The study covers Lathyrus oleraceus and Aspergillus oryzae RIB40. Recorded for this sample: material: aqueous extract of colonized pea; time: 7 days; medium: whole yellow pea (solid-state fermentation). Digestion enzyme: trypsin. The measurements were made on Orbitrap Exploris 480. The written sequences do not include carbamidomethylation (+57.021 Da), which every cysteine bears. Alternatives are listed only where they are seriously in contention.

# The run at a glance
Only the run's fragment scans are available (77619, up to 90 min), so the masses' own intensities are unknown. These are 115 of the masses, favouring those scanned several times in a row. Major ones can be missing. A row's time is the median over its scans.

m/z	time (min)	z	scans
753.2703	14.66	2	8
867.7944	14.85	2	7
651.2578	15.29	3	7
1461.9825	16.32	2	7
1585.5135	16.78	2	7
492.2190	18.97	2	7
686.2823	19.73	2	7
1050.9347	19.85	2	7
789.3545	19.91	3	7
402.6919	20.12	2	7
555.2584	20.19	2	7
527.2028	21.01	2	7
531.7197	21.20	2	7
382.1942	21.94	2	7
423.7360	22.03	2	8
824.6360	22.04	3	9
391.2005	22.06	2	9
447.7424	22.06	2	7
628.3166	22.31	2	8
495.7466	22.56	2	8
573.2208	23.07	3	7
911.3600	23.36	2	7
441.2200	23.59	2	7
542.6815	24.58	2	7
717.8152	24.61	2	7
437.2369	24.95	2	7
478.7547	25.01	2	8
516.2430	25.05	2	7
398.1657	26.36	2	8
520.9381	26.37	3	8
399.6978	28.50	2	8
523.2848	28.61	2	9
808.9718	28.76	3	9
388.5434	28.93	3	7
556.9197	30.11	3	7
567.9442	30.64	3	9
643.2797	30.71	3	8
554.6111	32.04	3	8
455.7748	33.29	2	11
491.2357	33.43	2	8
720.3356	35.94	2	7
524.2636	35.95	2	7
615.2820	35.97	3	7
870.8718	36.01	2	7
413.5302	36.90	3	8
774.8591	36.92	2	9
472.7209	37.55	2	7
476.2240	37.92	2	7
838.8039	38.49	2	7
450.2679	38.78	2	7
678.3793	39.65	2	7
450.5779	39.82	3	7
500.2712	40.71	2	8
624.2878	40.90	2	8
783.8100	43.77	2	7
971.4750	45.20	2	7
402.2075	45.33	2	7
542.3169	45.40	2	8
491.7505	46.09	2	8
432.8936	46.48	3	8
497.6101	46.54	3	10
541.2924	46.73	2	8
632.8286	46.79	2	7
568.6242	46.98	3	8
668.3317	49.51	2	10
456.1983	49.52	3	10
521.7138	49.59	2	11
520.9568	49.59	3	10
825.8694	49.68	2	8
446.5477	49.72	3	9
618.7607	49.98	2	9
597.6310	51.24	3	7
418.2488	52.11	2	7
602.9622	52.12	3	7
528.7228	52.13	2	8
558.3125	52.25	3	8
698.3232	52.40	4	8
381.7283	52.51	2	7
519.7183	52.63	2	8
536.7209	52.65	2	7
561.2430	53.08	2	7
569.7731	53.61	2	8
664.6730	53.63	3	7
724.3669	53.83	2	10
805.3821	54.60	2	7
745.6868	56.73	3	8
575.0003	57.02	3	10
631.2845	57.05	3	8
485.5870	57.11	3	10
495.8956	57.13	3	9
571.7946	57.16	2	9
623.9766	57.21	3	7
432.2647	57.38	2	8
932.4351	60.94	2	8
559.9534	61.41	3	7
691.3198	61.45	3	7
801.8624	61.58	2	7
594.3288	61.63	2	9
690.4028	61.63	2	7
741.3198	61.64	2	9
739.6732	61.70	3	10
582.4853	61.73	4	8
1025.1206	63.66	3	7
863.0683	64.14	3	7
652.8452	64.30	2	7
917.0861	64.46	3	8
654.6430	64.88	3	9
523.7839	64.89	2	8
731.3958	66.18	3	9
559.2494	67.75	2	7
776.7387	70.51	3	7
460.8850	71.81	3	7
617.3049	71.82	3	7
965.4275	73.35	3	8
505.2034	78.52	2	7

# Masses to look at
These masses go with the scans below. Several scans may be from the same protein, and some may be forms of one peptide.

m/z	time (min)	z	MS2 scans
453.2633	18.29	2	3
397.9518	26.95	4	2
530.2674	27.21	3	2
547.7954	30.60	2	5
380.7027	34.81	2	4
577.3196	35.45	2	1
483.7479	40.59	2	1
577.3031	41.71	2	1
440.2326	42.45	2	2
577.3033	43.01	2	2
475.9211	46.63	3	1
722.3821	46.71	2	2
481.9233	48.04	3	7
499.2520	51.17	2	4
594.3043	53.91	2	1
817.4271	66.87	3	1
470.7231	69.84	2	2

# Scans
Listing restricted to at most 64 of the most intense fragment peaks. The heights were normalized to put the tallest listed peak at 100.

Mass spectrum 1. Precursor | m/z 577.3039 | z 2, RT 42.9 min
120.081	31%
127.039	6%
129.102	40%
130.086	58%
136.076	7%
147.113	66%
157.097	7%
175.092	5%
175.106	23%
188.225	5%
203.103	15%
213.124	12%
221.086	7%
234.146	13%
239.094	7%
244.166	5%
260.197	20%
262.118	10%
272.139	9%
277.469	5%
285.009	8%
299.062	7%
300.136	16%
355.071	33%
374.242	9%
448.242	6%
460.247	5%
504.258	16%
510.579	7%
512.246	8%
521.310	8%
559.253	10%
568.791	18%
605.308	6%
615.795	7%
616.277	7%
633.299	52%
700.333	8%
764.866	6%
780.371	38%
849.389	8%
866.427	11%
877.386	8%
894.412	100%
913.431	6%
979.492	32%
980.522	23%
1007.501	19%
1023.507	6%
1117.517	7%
Candidate: RAFEEFNIK - firm, 99%
From: D-xylose reductase [NAD(P)H] (AO090023000264, Q2UHY1)
Peak annotations: 894.412 (b7), 147.113 (y1), 130.086 (y1-17), 633.299 (b5), 129.102 (y1-18), 780.371 (b6), 979.492 (y8-18), 120.081 (Imm-F), 260.197 (y2), 1007.501 (b8), 568.791 (parent-17^2), 504.258 (b4), 262.118 (internal FN), 374.242 (y3), 521.310 (y4), 877.386 (b7-17), 616.277 (b5-17), 605.308 (a5)

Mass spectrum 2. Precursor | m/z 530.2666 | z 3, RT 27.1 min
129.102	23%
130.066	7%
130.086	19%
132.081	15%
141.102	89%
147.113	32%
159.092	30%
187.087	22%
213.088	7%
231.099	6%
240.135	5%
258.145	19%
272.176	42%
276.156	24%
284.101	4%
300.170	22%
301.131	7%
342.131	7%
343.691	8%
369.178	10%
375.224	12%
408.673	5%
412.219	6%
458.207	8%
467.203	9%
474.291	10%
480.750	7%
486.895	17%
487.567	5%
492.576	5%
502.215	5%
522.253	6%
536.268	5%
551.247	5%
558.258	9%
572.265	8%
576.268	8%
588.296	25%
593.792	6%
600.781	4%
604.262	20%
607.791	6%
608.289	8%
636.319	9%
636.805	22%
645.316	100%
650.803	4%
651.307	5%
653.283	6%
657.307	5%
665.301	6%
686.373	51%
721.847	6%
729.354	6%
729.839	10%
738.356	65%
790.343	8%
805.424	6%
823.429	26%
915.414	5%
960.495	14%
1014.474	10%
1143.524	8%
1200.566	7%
Candidate: LWNSQHHPDVVEK - firm, 99%
From: D-xylose reductase [NAD(P)H] (AO090023000264, Q2UHY1)
Peak annotations: 645.316 (y11^2), 738.356 (y12^2), 686.373 (y6), 272.176 (a2), 147.113 (y1), 159.092 (Imm-W), 823.429 (y7), 588.296 (y10^2), 276.156 (y2), 129.102 (y1-18), 636.805 (y11-17^2), 300.170 (b2), 130.086 (y1-17), 258.145 (y2-18), 960.495 (y8), 375.224 (y3), 729.839 (y12-17^2), 474.291 (y4), 558.258 (b9^2), 467.203 (internal NSQH), 636.319 (y11-18^2), 343.691 (y6^2), 608.289 (b10^2 13C), 130.066 (y2-17^2), 301.131 (internal WN), 480.750 (y8^2), 213.088 (internal PD), 729.354 (y12-18^2), 607.791 (b10^2), 805.424 (y7-18), 412.219 (y7^2), 721.847 (b12^2), 492.576 (y12^3), 536.268 (y9-17^2)

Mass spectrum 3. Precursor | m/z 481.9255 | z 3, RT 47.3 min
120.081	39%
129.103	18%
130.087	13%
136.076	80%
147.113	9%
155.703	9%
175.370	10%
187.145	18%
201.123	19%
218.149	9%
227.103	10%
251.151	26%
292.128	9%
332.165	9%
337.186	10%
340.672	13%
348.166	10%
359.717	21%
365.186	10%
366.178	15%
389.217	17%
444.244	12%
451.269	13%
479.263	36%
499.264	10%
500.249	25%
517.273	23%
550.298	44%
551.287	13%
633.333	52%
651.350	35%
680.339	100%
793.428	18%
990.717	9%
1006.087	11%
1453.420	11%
Candidate: HLDLATIYQNQK - firm, 99%
From: D-xylose reductase [NAD(P)H] (AO090023000264, Q2UHY1)
Peak annotations: 680.339 (y5), 136.076 (Imm-Y), 633.333 (b6-18), 550.298 (b5), 479.263 (b4), 651.350 (b6), 251.151 (b2), 500.249 (y4-17), 517.273 (y4), 793.428 (y6), 129.103 (y1-18), 389.217 (y3), 366.178 (b3), 130.087 (y1-17), 451.269 (a4), 340.672 (y5^2), 499.264 (y4-18), 348.166 (b3-18), 147.113 (y1), 292.128 (internal YQ)

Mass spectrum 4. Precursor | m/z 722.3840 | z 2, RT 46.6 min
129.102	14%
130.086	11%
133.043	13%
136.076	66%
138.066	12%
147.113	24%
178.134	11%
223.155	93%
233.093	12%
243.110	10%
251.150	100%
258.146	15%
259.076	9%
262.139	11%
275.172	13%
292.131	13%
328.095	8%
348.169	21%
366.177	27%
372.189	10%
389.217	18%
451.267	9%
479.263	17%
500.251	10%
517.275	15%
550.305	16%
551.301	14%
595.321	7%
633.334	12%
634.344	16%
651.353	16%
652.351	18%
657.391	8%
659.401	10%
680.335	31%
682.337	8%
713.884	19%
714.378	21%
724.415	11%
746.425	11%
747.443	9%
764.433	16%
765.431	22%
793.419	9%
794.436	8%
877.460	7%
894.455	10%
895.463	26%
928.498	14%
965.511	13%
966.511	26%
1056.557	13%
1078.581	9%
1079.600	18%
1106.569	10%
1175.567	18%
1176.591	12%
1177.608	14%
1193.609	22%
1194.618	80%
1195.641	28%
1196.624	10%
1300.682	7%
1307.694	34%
Same neutral mass as scan 3, in a different charge state. Shared peaks include scan 3's b4, b5, b6, y1, y3, y4, y5 and y6.
Candidate: HLDLATIYQNQK - firm, 99%
From: D-xylose reductase [NAD(P)H] (AO090023000264, Q2UHY1)
Peak annotations: 251.150 (b2), 223.155 (a2), 136.076 (Imm-Y), 680.335 (y5), 366.177 (b3), 147.113 (y1), 1193.609 (y10), 348.169 (b3-18), 713.884 (parent-17^2), 389.217 (y3), 479.263 (b4), 550.305 (b5), 651.353 (b6), 764.433 (b7), 258.146 (y2-17), 517.275 (y4), 129.102 (y1-18), 965.511 (y8), 292.131 (internal YQ), 275.172 (y2), 1176.591 (y10-17), 633.334 (b6-18), 130.086 (y1-17), 746.425 (b7-18), 243.110 (internal QN), 894.455 (y7), 372.189 (y3-17), 500.251 (y4-17), 1078.581 (y9), 793.419 (y6), 451.267 (a4)

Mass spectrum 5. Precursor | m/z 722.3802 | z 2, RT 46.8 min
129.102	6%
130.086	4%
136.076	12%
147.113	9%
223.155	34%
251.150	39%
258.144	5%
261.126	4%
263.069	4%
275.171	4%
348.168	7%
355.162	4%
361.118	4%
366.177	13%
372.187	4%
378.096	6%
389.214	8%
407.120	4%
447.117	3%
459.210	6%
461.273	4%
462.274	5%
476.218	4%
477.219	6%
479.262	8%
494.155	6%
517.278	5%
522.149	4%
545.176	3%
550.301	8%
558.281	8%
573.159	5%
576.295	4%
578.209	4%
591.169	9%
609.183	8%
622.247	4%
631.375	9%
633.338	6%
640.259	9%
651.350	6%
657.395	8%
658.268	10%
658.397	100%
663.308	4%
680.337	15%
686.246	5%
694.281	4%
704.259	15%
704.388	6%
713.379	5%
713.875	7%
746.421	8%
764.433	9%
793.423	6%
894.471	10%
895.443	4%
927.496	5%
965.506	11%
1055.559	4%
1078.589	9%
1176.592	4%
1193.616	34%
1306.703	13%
The same precursor as scan 4 and at about the same time. The peaks in common include that scan's y3, y4, y5, y6, y7, y8, y9 and y10.
Candidate: HLDLATIYQNQK - firm, 99%
From: D-xylose reductase [NAD(P)H] (AO090023000264, Q2UHY1)
Peak annotations: 251.150 (b2), 223.155 (a2), 1193.616 (y10), 680.337 (y5), 366.177 (b3), 1306.703 (y11), 136.076 (Imm-Y), 965.506 (y8), 894.471 (y7), 764.433 (b7), 147.113 (y1), 1078.589 (y9), 389.214 (y3), 479.262 (b4), 746.421 (b7-18), 550.301 (b5), 348.168 (b3-18), 713.875 (parent-17^2), 651.350 (b6), 633.338 (b6-18), 793.423 (y6), 129.102 (y1-18), 517.278 (y4), 713.379 (parent-18^2), 258.144 (y2-17), 927.496 (b8), 275.171 (y2), 1176.592 (y10-17), 130.086 (y1-17), 372.187 (y3-17), 1055.559 (b9), 663.308 (y5-17), 576.295 (b10-18^2)

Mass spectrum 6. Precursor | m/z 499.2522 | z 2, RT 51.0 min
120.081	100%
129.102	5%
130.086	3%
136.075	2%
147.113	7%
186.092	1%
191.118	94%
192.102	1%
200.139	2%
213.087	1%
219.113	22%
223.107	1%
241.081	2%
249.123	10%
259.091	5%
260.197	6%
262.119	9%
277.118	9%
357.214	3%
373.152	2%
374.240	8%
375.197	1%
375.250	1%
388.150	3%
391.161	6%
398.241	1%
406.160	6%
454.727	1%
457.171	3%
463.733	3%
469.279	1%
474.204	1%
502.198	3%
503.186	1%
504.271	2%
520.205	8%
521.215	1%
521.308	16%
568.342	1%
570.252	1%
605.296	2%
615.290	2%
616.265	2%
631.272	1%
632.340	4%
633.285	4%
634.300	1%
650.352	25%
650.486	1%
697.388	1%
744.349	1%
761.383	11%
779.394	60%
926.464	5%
Relative to scan 1, this peptide measures about 156.10 Da lighter. Recurring here: that scan's y1, y2, y3 and y4.
Candidate: AFEEFNIK - firm, 99%
From: D-xylose reductase [NAD(P)H] (AO090023000264, Q2UHY1)
Peak annotations: 120.081 (Imm-F), 191.118 (a2), 779.394 (y6), 650.352 (y5), 219.113 (b2), 521.308 (y4), 761.383 (y6-18), 249.123 (internal FE-28), 277.118 (internal FE), 262.119 (internal FN), 374.240 (y3), 520.205 (internal EEFN), 147.113 (y1), 260.197 (y2), 391.161 (internal EFN), 406.160 (internal FEE), 129.102 (y1-18), 259.091 (internal EE), 926.464 (y7), 632.340 (y5-18), 463.733 (y7^2), 130.086 (y1-17), 357.214 (y3-17), 388.150 (internal FEE-18), 373.152 (internal EFN-18), 241.081 (internal EE-18), 454.727 (y7-18^2)

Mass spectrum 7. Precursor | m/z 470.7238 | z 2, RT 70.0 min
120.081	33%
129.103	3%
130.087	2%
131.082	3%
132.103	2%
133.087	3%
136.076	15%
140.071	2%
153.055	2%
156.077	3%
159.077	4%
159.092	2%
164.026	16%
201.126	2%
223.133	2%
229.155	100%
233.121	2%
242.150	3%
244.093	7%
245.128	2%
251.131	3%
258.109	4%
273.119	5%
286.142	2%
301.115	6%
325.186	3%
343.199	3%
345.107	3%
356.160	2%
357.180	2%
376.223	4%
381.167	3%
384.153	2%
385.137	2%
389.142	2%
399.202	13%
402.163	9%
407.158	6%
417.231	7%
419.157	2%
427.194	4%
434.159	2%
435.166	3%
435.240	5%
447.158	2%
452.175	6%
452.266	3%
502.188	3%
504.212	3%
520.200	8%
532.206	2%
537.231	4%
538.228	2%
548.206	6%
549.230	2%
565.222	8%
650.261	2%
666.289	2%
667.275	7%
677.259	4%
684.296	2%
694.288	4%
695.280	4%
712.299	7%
Candidate: TGNEYFPL - firm, 98%
From: D-xylose reductase [NAD(P)H] (AO090023000264, Q2UHY1)
Peak annotations: 229.155 (y2), 120.081 (Imm-F), 136.076 (Imm-Y), 402.163 (b4), 565.222 (b5), 244.093 (internal NE), 712.299 (b6), 548.206 (b5-17), 301.115 (internal GNE), 407.158 (internal NEY), 273.119 (b3), 695.280 (b6-17), 537.231 (a5), 376.223 (y3), 694.288 (b6-18), 159.077 (b2), 131.082 (a2), 384.153 (b4-18), 132.103 (y1), 245.128 (a3), 684.296 (a6), 385.137 (b4-17)

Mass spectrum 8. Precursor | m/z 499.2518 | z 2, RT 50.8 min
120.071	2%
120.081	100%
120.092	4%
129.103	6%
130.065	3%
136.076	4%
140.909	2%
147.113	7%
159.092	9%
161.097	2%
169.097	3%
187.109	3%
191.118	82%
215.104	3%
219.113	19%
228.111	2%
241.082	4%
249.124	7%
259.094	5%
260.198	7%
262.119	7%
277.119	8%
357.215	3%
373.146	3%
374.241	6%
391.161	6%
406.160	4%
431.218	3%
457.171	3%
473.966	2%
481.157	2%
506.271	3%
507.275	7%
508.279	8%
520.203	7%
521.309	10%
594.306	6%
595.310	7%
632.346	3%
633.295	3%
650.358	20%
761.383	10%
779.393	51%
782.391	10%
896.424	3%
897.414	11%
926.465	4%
Same precursor as scan 6 and at about the same time. The peaks in common include that scan's b2, y1, y2, y3, y4, y5, y6 and y7.
Candidate: AFEEFNIK - firm, 99%
From: D-xylose reductase [NAD(P)H] (AO090023000264, Q2UHY1)
Peak annotations: 120.081 (Imm-F), 191.118 (a2), 779.393 (y6), 650.358 (y5), 219.113 (b2), 761.383 (y6-18), 521.309 (y4), 277.119 (internal FE), 249.124 (internal FE-28), 520.203 (internal EEFN), 147.113 (y1), 260.198 (y2), 262.119 (internal FN), 129.103 (y1-18), 391.161 (internal EFN), 374.241 (y3), 259.094 (internal EE), 926.465 (y7), 241.082 (internal EE-18), 406.160 (internal FEE), 632.346 (y5-18), 357.215 (y3-17)

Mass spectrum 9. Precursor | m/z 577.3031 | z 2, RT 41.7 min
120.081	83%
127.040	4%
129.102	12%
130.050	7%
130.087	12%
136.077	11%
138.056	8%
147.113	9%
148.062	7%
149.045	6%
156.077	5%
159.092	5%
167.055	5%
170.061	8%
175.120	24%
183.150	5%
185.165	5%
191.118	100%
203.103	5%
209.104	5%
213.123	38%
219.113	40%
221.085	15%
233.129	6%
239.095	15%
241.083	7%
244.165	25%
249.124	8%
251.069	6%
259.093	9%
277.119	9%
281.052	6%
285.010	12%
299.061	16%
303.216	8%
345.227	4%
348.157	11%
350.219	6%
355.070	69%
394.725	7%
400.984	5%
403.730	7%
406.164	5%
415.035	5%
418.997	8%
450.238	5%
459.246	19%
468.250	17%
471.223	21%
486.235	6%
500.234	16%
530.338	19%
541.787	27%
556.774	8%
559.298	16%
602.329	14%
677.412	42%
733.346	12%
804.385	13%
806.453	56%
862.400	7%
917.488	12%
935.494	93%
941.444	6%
Compared with scan 6, this peptide measures about 156.10 Da heavier. Recurring here: that scan's b2. Moved by the same mass: scan 6's y1 to 303.216 (y2 here), y3 to 530.338 (y4 here), y4 to 677.412 (y5 here), y5 to 806.453 (y6 here), y6 to 935.494 (y7 here).
Candidate: AFEEFNIKR - firm, 99%
From: D-xylose reductase [NAD(P)H] (AO090023000264, Q2UHY1)
Peak annotations: 191.118 (a2), 935.494 (y7), 120.081 (Imm-F), 806.453 (y6), 677.412 (y5), 219.113 (b2), 541.787 (y8^2), 175.120 (y1), 530.338 (y4), 459.246 (y7-18^2), 468.250 (y7^2), 917.488 (y7-18), 348.157 (b3), 259.093 (internal EE), 277.119 (internal FE), 303.216 (y2), 249.124 (internal FE-28), 394.725 (y6-18^2), 403.730 (y6^2), 241.083 (internal EE-18), 406.164 (internal FEE)

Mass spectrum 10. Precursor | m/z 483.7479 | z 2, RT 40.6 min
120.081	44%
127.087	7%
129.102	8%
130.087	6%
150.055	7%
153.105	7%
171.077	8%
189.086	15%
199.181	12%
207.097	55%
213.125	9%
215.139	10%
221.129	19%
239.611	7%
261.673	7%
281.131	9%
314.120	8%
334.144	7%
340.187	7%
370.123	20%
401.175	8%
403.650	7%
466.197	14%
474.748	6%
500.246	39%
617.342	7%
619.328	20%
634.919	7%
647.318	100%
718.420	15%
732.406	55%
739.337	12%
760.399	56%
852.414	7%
Candidate: REDVFITS - good, 95%
From: D-xylose reductase [NAD(P)H] (AO090023000264, Q2UHY1)
Peak annotations: 647.318 (b5), 760.399 (b6), 732.406 (a6), 207.097 (y2), 120.081 (Imm-F), 500.246 (b4), 189.086 (y2-18), 215.139 (internal IT), 401.175 (b3), 474.748 (parent-18^2)

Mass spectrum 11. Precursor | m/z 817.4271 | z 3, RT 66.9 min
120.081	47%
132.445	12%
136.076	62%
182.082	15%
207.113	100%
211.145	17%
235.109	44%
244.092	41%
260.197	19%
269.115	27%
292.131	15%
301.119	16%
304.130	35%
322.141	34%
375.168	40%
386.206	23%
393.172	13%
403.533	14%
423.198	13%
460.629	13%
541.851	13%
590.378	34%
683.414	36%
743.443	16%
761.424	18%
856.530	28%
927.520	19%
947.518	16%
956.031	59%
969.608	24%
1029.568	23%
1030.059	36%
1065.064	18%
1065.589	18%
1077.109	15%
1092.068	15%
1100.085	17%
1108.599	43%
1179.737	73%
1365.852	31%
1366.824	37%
Candidate: AYSAFGNNM[+15.9949]IGEPLLITRPEIK - firm, 99%
From: D-xylose reductase [NAD(P)H] (AO090023000264, Q2UHY1)
Peak annotations: 207.113 (a2), 1179.737 (y10), 136.076 (Imm-Y), 956.031 (y17^2), 120.081 (Imm-F), 235.109 (b2), 1108.599 (y20^2), 375.168 (b4-18), 683.414 (y12^2), 304.130 (b3-18), 590.378 (y10^2), 322.141 (b3), 856.530 (y7), 969.608 (y8), 1029.568 (y18^2), 260.197 (y2), 927.520 (y16^2), 1065.064 (y19^2), 1100.085 (y20-17^2), 211.145 (internal PL), 743.443 (y6), 947.518 (y17-17^2), 541.851 (y9^2), 393.172 (b4)

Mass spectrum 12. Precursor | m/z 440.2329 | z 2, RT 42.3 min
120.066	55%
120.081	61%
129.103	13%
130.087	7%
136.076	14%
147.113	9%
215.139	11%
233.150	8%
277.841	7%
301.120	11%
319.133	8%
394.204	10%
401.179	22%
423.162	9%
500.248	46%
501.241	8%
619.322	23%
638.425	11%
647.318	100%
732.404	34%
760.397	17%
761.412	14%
Compared with scan 10, this peptide measures about 87.03 Da lighter. The peaks in common include that scan's b3, b4, b5 and b6. Moved by the same mass: scan 10's y2 to 120.066 (y1 here).
Candidate: REDVFIT - good, 95%
From: D-xylose reductase [NAD(P)H] (AO090023000264, Q2UHY1)
Peak annotations: 647.318 (b5), 120.081 (Imm-F), 120.066 (y1), 500.248 (b4), 732.404 (a6), 619.322 (a5), 401.179 (b3), 760.397 (b6), 215.139 (y2-18), 233.150 (y2)

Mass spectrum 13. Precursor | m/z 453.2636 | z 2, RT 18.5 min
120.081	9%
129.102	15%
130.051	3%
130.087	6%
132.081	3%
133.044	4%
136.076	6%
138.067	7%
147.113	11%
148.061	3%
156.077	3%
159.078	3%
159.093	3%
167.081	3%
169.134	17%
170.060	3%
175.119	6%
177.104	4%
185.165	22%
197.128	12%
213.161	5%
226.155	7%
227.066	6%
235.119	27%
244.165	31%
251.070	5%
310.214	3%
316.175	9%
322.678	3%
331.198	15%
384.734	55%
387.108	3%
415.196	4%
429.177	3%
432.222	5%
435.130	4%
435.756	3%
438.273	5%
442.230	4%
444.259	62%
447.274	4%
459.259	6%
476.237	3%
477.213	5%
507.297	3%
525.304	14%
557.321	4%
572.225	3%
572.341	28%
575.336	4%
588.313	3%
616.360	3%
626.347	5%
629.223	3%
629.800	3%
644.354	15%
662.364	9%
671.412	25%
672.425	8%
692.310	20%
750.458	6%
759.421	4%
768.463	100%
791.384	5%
Candidate: HPVLQSPK - firm, 99%
From: D-xylose reductase [NAD(P)H] (AO090023000264, Q2UHY1)
Peak annotations: 768.463 (y7), 444.259 (parent-18^2), 384.734 (y7^2), 244.165 (y2), 572.341 (y5), 235.119 (b2), 671.412 (y6), 185.165 (internal VL-28), 169.134 (internal PV-28), 331.198 (y3), 644.354 (b6-18), 129.102 (y1-18), 525.304 (internal PVLQS), 197.128 (internal PV), 147.113 (y1), 316.175 (b3-18), 662.364 (b6), 226.155 (y2-18), 459.259 (y4), 130.087 (y1-17), 750.458 (y7-18), 438.273 (internal PVLQ), 213.161 (internal VL), 447.274 (b4), 557.321 (b5-18), 442.230 (y4-17), 759.421 (b7), 575.336 (b5), 322.678 (b6-18^2), 310.214 (internal PVL)

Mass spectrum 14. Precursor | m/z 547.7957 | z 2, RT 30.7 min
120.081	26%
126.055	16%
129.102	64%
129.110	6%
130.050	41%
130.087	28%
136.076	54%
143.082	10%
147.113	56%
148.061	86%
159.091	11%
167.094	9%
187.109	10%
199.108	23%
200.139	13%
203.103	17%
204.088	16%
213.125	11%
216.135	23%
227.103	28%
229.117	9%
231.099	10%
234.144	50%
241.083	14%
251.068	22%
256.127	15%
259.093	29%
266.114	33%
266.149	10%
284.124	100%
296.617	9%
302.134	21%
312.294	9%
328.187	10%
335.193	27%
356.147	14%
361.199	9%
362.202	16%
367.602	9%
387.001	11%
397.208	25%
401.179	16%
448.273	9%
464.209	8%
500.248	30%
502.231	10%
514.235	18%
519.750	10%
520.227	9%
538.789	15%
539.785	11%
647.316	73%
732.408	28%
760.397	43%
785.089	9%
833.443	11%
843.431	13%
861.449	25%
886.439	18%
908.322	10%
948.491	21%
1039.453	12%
Against scan 10, this peptide measures about 128.10 Da heavier. The peaks in common include scan 10's b3, b4, b5 and b6. Moved by the same mass: scan 10's y2 to 335.193 (y3 here).
Candidate: REDVFITSK - firm, 99%
From: D-xylose reductase [NAD(P)H] (AO090023000264, Q2UHY1)
Peak annotations: 647.316 (b5), 129.102 (y1-18), 147.113 (y1), 234.144 (y2), 760.397 (b6), 500.248 (b4), 130.087 (y1-17), 732.408 (a6), 335.193 (y3), 120.081 (Imm-F), 861.449 (b7), 216.135 (y2-18), 948.491 (b8), 401.179 (b3), 538.789 (parent-18^2), 843.431 (b7-18), 448.273 (y4)

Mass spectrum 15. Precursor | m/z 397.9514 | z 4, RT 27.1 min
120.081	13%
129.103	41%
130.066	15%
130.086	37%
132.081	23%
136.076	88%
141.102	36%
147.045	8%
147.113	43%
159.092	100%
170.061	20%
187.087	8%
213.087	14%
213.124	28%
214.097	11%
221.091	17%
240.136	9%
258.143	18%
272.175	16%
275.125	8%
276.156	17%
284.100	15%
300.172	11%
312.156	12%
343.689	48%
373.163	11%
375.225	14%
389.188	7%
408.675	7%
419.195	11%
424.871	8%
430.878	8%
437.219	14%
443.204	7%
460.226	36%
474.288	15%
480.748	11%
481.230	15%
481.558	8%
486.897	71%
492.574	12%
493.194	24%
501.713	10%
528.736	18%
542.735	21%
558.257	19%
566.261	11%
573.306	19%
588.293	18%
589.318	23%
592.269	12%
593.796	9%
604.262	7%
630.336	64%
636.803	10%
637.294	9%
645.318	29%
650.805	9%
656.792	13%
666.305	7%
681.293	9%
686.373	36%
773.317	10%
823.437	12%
The same neutral mass as scan 2, in a different charge state and at about the same time. Recurring here: scan 2's y4, y6, y6^2, y7, y8^2, y10^2, y11^2 and y12^3.
Candidate: LWNSQHHPDVVEK - firm, 99%
From: D-xylose reductase [NAD(P)H] (AO090023000264, Q2UHY1)
Peak annotations: 159.092 (Imm-W), 343.689 (y6^2), 147.113 (y1), 129.103 (y1-18), 130.086 (y1-17), 686.373 (y6), 645.318 (y11^2), 589.318 (y5), 558.257 (b9^2), 588.293 (y10^2), 258.143 (y2-18), 276.156 (y2), 272.175 (a2), 130.066 (y2-17^2), 474.288 (y4), 375.225 (y3), 492.574 (y12^3), 312.156 (internal PDV), 823.437 (y7), 480.748 (y8^2), 300.172 (b2), 636.803 (y11-17^2), 481.558 (b12^3), 443.204 (b7-18^2)

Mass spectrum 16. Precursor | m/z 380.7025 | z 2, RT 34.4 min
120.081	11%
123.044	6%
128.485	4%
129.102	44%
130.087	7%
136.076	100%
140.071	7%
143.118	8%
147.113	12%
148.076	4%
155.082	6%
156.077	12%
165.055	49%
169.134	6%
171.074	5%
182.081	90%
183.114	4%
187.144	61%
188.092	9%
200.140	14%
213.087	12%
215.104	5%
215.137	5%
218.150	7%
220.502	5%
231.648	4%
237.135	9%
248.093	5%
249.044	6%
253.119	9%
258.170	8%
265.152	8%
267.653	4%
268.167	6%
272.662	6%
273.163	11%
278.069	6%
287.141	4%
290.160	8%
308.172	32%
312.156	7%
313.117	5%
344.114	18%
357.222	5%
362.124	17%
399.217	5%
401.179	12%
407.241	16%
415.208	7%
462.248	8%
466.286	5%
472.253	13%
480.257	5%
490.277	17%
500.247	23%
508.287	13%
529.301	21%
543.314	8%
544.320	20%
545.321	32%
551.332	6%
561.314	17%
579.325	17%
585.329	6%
Candidate: GIHVTAY - good, 85%; alternatively other - speculative, 15%
From: D-xylose reductase [NAD(P)H] (AO090023000264, Q2UHY1)
Peak annotations: 136.076 (Imm-Y), 182.081 (y1), 308.172 (b3), 561.314 (b6-18), 579.325 (b6), 490.277 (b5-18), 407.241 (b4), 508.287 (b5), 253.119 (y2), 290.160 (b3-18), 143.118 (a2), 551.332 (a6)

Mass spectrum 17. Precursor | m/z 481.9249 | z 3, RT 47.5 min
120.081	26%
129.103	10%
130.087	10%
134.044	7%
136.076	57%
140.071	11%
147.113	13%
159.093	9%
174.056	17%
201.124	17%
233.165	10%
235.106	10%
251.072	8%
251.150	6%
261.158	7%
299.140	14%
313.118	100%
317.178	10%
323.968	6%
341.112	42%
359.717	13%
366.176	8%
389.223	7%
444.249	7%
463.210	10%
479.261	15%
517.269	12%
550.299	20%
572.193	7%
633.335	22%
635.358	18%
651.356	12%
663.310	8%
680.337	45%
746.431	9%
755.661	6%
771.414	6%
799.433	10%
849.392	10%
Same neutral mass as scan 4, at another charge. Shared peaks include scan 4's b2, b3, b4, b5, y1, y4 and y5.
Candidate: HLDLATIYQNQK - firm, 99%
From: D-xylose reductase [NAD(P)H] (AO090023000264, Q2UHY1)
Peak annotations: 136.076 (Imm-Y), 680.337 (y5), 633.335 (b6-18), 550.299 (b5), 479.261 (b4), 147.113 (y1), 517.269 (y4), 130.087 (y1-17), 129.103 (y1-18), 663.310 (y5-17), 366.176 (b3), 251.150 (b2)

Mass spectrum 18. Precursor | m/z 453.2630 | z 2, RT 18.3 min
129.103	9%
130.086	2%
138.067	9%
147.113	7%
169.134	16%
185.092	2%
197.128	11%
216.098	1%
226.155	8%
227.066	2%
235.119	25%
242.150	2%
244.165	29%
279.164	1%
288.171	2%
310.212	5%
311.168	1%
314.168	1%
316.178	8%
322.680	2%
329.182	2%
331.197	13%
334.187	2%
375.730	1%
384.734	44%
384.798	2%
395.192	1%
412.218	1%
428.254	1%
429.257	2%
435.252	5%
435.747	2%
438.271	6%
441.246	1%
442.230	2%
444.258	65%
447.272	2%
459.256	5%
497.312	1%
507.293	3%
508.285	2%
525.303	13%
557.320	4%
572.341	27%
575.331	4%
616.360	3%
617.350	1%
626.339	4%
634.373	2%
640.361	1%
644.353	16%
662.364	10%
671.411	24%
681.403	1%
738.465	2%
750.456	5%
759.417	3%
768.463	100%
Same precursor as scan 13 and at about the same time. Recurring here: that scan's y1, y2, y3, y4, y5, y6, y7 and y7^2.
Candidate: HPVLQSPK - firm, 99%
From: D-xylose reductase [NAD(P)H] (AO090023000264, Q2UHY1)
Peak annotations: 768.463 (y7), 444.258 (parent-18^2), 384.734 (y7^2), 244.165 (y2), 572.341 (y5), 235.119 (b2), 671.411 (y6), 169.134 (internal PV-28), 644.353 (b6-18), 525.303 (internal PVLQS), 331.197 (y3), 197.128 (internal PV), 662.364 (b6), 129.103 (y1-18), 316.178 (b3-18), 226.155 (y2-18), 147.113 (y1), 438.271 (internal PVLQ), 750.456 (y7-18), 310.212 (internal PVL), 459.256 (y4), 575.331 (b5), 557.320 (b5-18), 759.417 (b7), 429.257 (b4-18), 288.171 (b5^2), 447.272 (b4), 334.187 (b3), 442.230 (y4-17), 329.182 (internal LQS), 185.092 (internal SP), 322.680 (b6-18^2), 130.086 (y1-17), 242.150 (internal LQ), 441.246 (y4-18), 428.254 (internal VLQS), 216.098 (internal QS), 314.168 (y3-17), 279.164 (b5-18^2), 375.730 (y7-18^2)

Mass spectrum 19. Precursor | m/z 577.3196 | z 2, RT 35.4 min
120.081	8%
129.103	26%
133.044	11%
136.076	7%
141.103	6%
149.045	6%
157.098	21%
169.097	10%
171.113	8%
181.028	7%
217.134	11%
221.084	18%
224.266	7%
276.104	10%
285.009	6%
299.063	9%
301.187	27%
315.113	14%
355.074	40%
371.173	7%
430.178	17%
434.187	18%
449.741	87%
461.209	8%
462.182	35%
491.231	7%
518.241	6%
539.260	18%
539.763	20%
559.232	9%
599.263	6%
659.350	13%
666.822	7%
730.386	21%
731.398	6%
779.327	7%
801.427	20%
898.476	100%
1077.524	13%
Candidate: GVVPAANQIER - firm, 99%
From: D-xylose reductase [NAD(P)H] (AO090023000264, Q2UHY1)
Peak annotations: 898.476 (y8), 449.741 (y8^2), 129.103 (a2), 730.386 (y6), 157.098 (b2), 801.427 (y7), 659.350 (y5), 169.097 (internal PA), 141.103 (internal PA-28)

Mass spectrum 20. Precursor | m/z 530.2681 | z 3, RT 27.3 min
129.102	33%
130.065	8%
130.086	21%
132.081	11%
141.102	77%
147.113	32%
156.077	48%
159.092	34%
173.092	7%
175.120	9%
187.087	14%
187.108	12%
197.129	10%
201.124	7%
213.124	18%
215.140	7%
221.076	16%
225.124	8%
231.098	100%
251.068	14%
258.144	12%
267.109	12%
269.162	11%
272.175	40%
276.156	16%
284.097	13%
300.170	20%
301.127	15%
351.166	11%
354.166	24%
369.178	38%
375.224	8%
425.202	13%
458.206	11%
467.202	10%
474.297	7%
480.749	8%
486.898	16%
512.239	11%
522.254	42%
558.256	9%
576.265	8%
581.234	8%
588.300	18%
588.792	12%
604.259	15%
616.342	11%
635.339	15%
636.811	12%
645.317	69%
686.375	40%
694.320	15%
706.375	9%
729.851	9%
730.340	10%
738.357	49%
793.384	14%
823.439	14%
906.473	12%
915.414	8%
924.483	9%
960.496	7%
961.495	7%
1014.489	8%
Same precursor as scan 2 and at about the same time. Recurring here: that scan's y4, y6, y7, y8, y8^2, y10^2, y11^2 and y12^2.
Candidate: LWNSQHHPDVVEK - firm, 99%
From: D-xylose reductase [NAD(P)H] (AO090023000264, Q2UHY1)
Peak annotations: 645.317 (y11^2), 738.357 (y12^2), 272.175 (a2), 686.375 (y6), 159.092 (Imm-W), 129.102 (y1-18), 147.113 (y1), 130.086 (y1-17), 300.170 (b2), 588.300 (y10^2), 276.156 (y2), 823.439 (y7), 636.811 (y11-17^2), 258.144 (y2-18), 467.202 (internal NSQH), 729.851 (y12-17^2), 558.256 (b9^2), 375.224 (y3), 480.749 (y8^2), 961.495 (y8 13C), 960.496 (y8), 474.297 (y4)

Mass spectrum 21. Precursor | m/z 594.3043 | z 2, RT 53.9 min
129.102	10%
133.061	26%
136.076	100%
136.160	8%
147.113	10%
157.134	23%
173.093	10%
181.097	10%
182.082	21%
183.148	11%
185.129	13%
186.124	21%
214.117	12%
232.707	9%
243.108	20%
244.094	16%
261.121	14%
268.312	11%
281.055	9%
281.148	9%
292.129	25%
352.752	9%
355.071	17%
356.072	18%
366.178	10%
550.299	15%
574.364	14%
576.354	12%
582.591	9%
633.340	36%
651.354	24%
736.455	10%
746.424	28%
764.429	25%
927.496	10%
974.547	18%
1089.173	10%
Against scan 5, the neutral mass is about 256.15 Da lighter. The peaks in common include scan 5's b3, b5, b6, b7 and b8. Shifted by that mass: that scan's y3 to 133.061 (y1 here), y4 to 261.121 (y2 here).
Candidate: HLDLATIYQN - firm, 99%
From: D-xylose reductase [NAD(P)H] (AO090023000264, Q2UHY1)
Peak annotations: 136.076 (Imm-Y), 633.340 (b6-18), 746.424 (b7-18), 133.061 (y1), 764.429 (b7), 292.129 (internal YQ), 651.354 (b6), 157.134 (internal LA-28), 243.108 (y2-18), 244.094 (y2-17), 550.299 (b5), 261.121 (y2), 185.129 (internal LA), 927.496 (b8), 173.093 (internal AT), 366.178 (b3)

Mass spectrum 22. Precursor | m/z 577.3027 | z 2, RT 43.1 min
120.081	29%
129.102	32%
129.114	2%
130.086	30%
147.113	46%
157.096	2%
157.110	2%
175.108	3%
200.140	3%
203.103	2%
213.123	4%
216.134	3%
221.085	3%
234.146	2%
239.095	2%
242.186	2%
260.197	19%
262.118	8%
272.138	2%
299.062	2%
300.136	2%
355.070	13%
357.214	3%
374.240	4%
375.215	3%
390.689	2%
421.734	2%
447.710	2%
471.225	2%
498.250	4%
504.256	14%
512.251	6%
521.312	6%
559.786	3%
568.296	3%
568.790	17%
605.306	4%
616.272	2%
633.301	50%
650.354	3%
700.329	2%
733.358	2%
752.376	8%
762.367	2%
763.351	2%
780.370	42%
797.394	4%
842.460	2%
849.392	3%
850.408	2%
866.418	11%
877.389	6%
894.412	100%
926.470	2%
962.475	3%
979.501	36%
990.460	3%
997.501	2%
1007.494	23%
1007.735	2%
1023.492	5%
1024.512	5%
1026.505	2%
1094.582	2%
Same precursor as scan 1 and at about the same time. The peaks in common include scan 1's b5, b6, b7, b8, y1, y2, y3 and y4.
Candidate: RAFEEFNIK - firm, 99%
From: D-xylose reductase [NAD(P)H] (AO090023000264, Q2UHY1)
Peak annotations: 894.412 (b7), 633.301 (b5), 147.113 (y1), 780.370 (b6), 979.501 (a8), 129.102 (y1-18), 130.086 (y1-17), 120.081 (Imm-F), 1007.494 (b8), 260.197 (y2), 568.790 (parent-17^2), 504.256 (b4), 866.418 (a7), 752.376 (a6), 262.118 (internal FN), 521.312 (y4), 877.389 (b7-17), 374.240 (y3), 605.306 (a5), 568.296 (parent-18^2), 375.215 (b3), 650.354 (y5), 357.214 (y3-17), 997.501 (y8), 242.186 (y2-18), 616.272 (b5-17), 129.114 (a1), 926.470 (y7), 447.710 (b7^2), 390.689 (b6^2)

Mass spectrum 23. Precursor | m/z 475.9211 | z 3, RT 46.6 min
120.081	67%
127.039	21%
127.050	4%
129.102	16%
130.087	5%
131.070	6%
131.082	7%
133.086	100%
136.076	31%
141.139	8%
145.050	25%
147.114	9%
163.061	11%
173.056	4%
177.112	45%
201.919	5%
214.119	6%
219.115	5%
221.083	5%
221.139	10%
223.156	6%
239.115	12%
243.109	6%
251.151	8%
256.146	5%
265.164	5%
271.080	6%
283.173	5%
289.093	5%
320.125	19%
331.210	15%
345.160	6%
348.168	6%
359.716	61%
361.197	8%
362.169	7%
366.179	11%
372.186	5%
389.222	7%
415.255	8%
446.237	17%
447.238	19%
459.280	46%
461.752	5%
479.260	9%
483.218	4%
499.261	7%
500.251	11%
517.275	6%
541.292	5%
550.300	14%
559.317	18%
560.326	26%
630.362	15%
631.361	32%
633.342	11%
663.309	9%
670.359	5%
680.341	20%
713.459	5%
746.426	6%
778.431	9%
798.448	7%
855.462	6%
Compared with scan 5, the neutral mass is about 18.00 Da lighter. The peaks in common include scan 5's b2, b3, b4, b5, y1, y3, y4 and y5. Moved by the same mass: scan 5's b6 to 633.342, b7 to 746.426.
Candidate: HLDLAT[-18.0106]IYQNQK - good, 90%
From: D-xylose reductase [NAD(P)H] (AO090023000264, Q2UHY1)
Peak annotations: 136.076 (Imm-Y), 680.341 (y5), 446.237 (b8-18^2), 129.102 (y1-18), 550.300 (b5), 633.342 (b6), 366.179 (b3), 500.251 (y4-17), 147.114 (y1), 479.260 (b4), 663.309 (y5-17), 251.151 (b2), 389.222 (y3), 517.275 (y4), 223.156 (a2), 746.426 (b7), 348.168 (b3-18), 130.087 (y1-17), 372.186 (y3-17)

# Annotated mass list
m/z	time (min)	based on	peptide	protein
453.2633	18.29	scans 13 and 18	HPVLQSPK	D-xylose reductase [NAD(P)H] (Q2UHY1)
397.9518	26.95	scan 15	LWNSQHHPDVVEK	D-xylose reductase [NAD(P)H] (Q2UHY1)
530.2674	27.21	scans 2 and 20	LWNSQHHPDVVEK	D-xylose reductase [NAD(P)H] (Q2UHY1)
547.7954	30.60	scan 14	REDVFITSK	D-xylose reductase [NAD(P)H] (Q2UHY1)
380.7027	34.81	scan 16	GIHVTAY	D-xylose reductase [NAD(P)H] (Q2UHY1)
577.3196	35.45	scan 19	GVVPAANQIER	D-xylose reductase [NAD(P)H] (Q2UHY1)
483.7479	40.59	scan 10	REDVFITS	D-xylose reductase [NAD(P)H] (Q2UHY1)
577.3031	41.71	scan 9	AFEEFNIKR	D-xylose reductase [NAD(P)H] (Q2UHY1)
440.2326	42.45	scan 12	REDVFIT	D-xylose reductase [NAD(P)H] (Q2UHY1)
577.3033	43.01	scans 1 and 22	RAFEEFNIK	D-xylose reductase [NAD(P)H] (Q2UHY1)
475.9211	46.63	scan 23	HLDLAT[-18.0106]IYQNQK	D-xylose reductase [NAD(P)H] (Q2UHY1)
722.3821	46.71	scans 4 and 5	HLDLATIYQNQK	D-xylose reductase [NAD(P)H] (Q2UHY1)
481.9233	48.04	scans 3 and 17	HLDLATIYQNQK	D-xylose reductase [NAD(P)H] (Q2UHY1)
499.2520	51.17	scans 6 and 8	AFEEFNIK	D-xylose reductase [NAD(P)H] (Q2UHY1)
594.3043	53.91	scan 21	HLDLATIYQN	D-xylose reductase [NAD(P)H] (Q2UHY1)
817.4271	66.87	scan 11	AYSAFGNNM[+15.9949]IGEPLLITRPEIK	D-xylose reductase [NAD(P)H] (Q2UHY1)
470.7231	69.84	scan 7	TGNEYFPL	D-xylose reductase [NAD(P)H] (Q2UHY1)

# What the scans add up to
- Scans 1, 2, 3, 4, 5, 6, 7, 8, 9, 10, 11, 12, 13, 14, 15, 16, 17, 18, 19, 20, 21, 22 and 23: 14 peptides of D-xylose reductase [NAD(P)H] (AO090023000264, Q2UHY1). These scans cover residues 44-55, 63-93, 120-127, 182-200 and 209-235 of its 332 residues.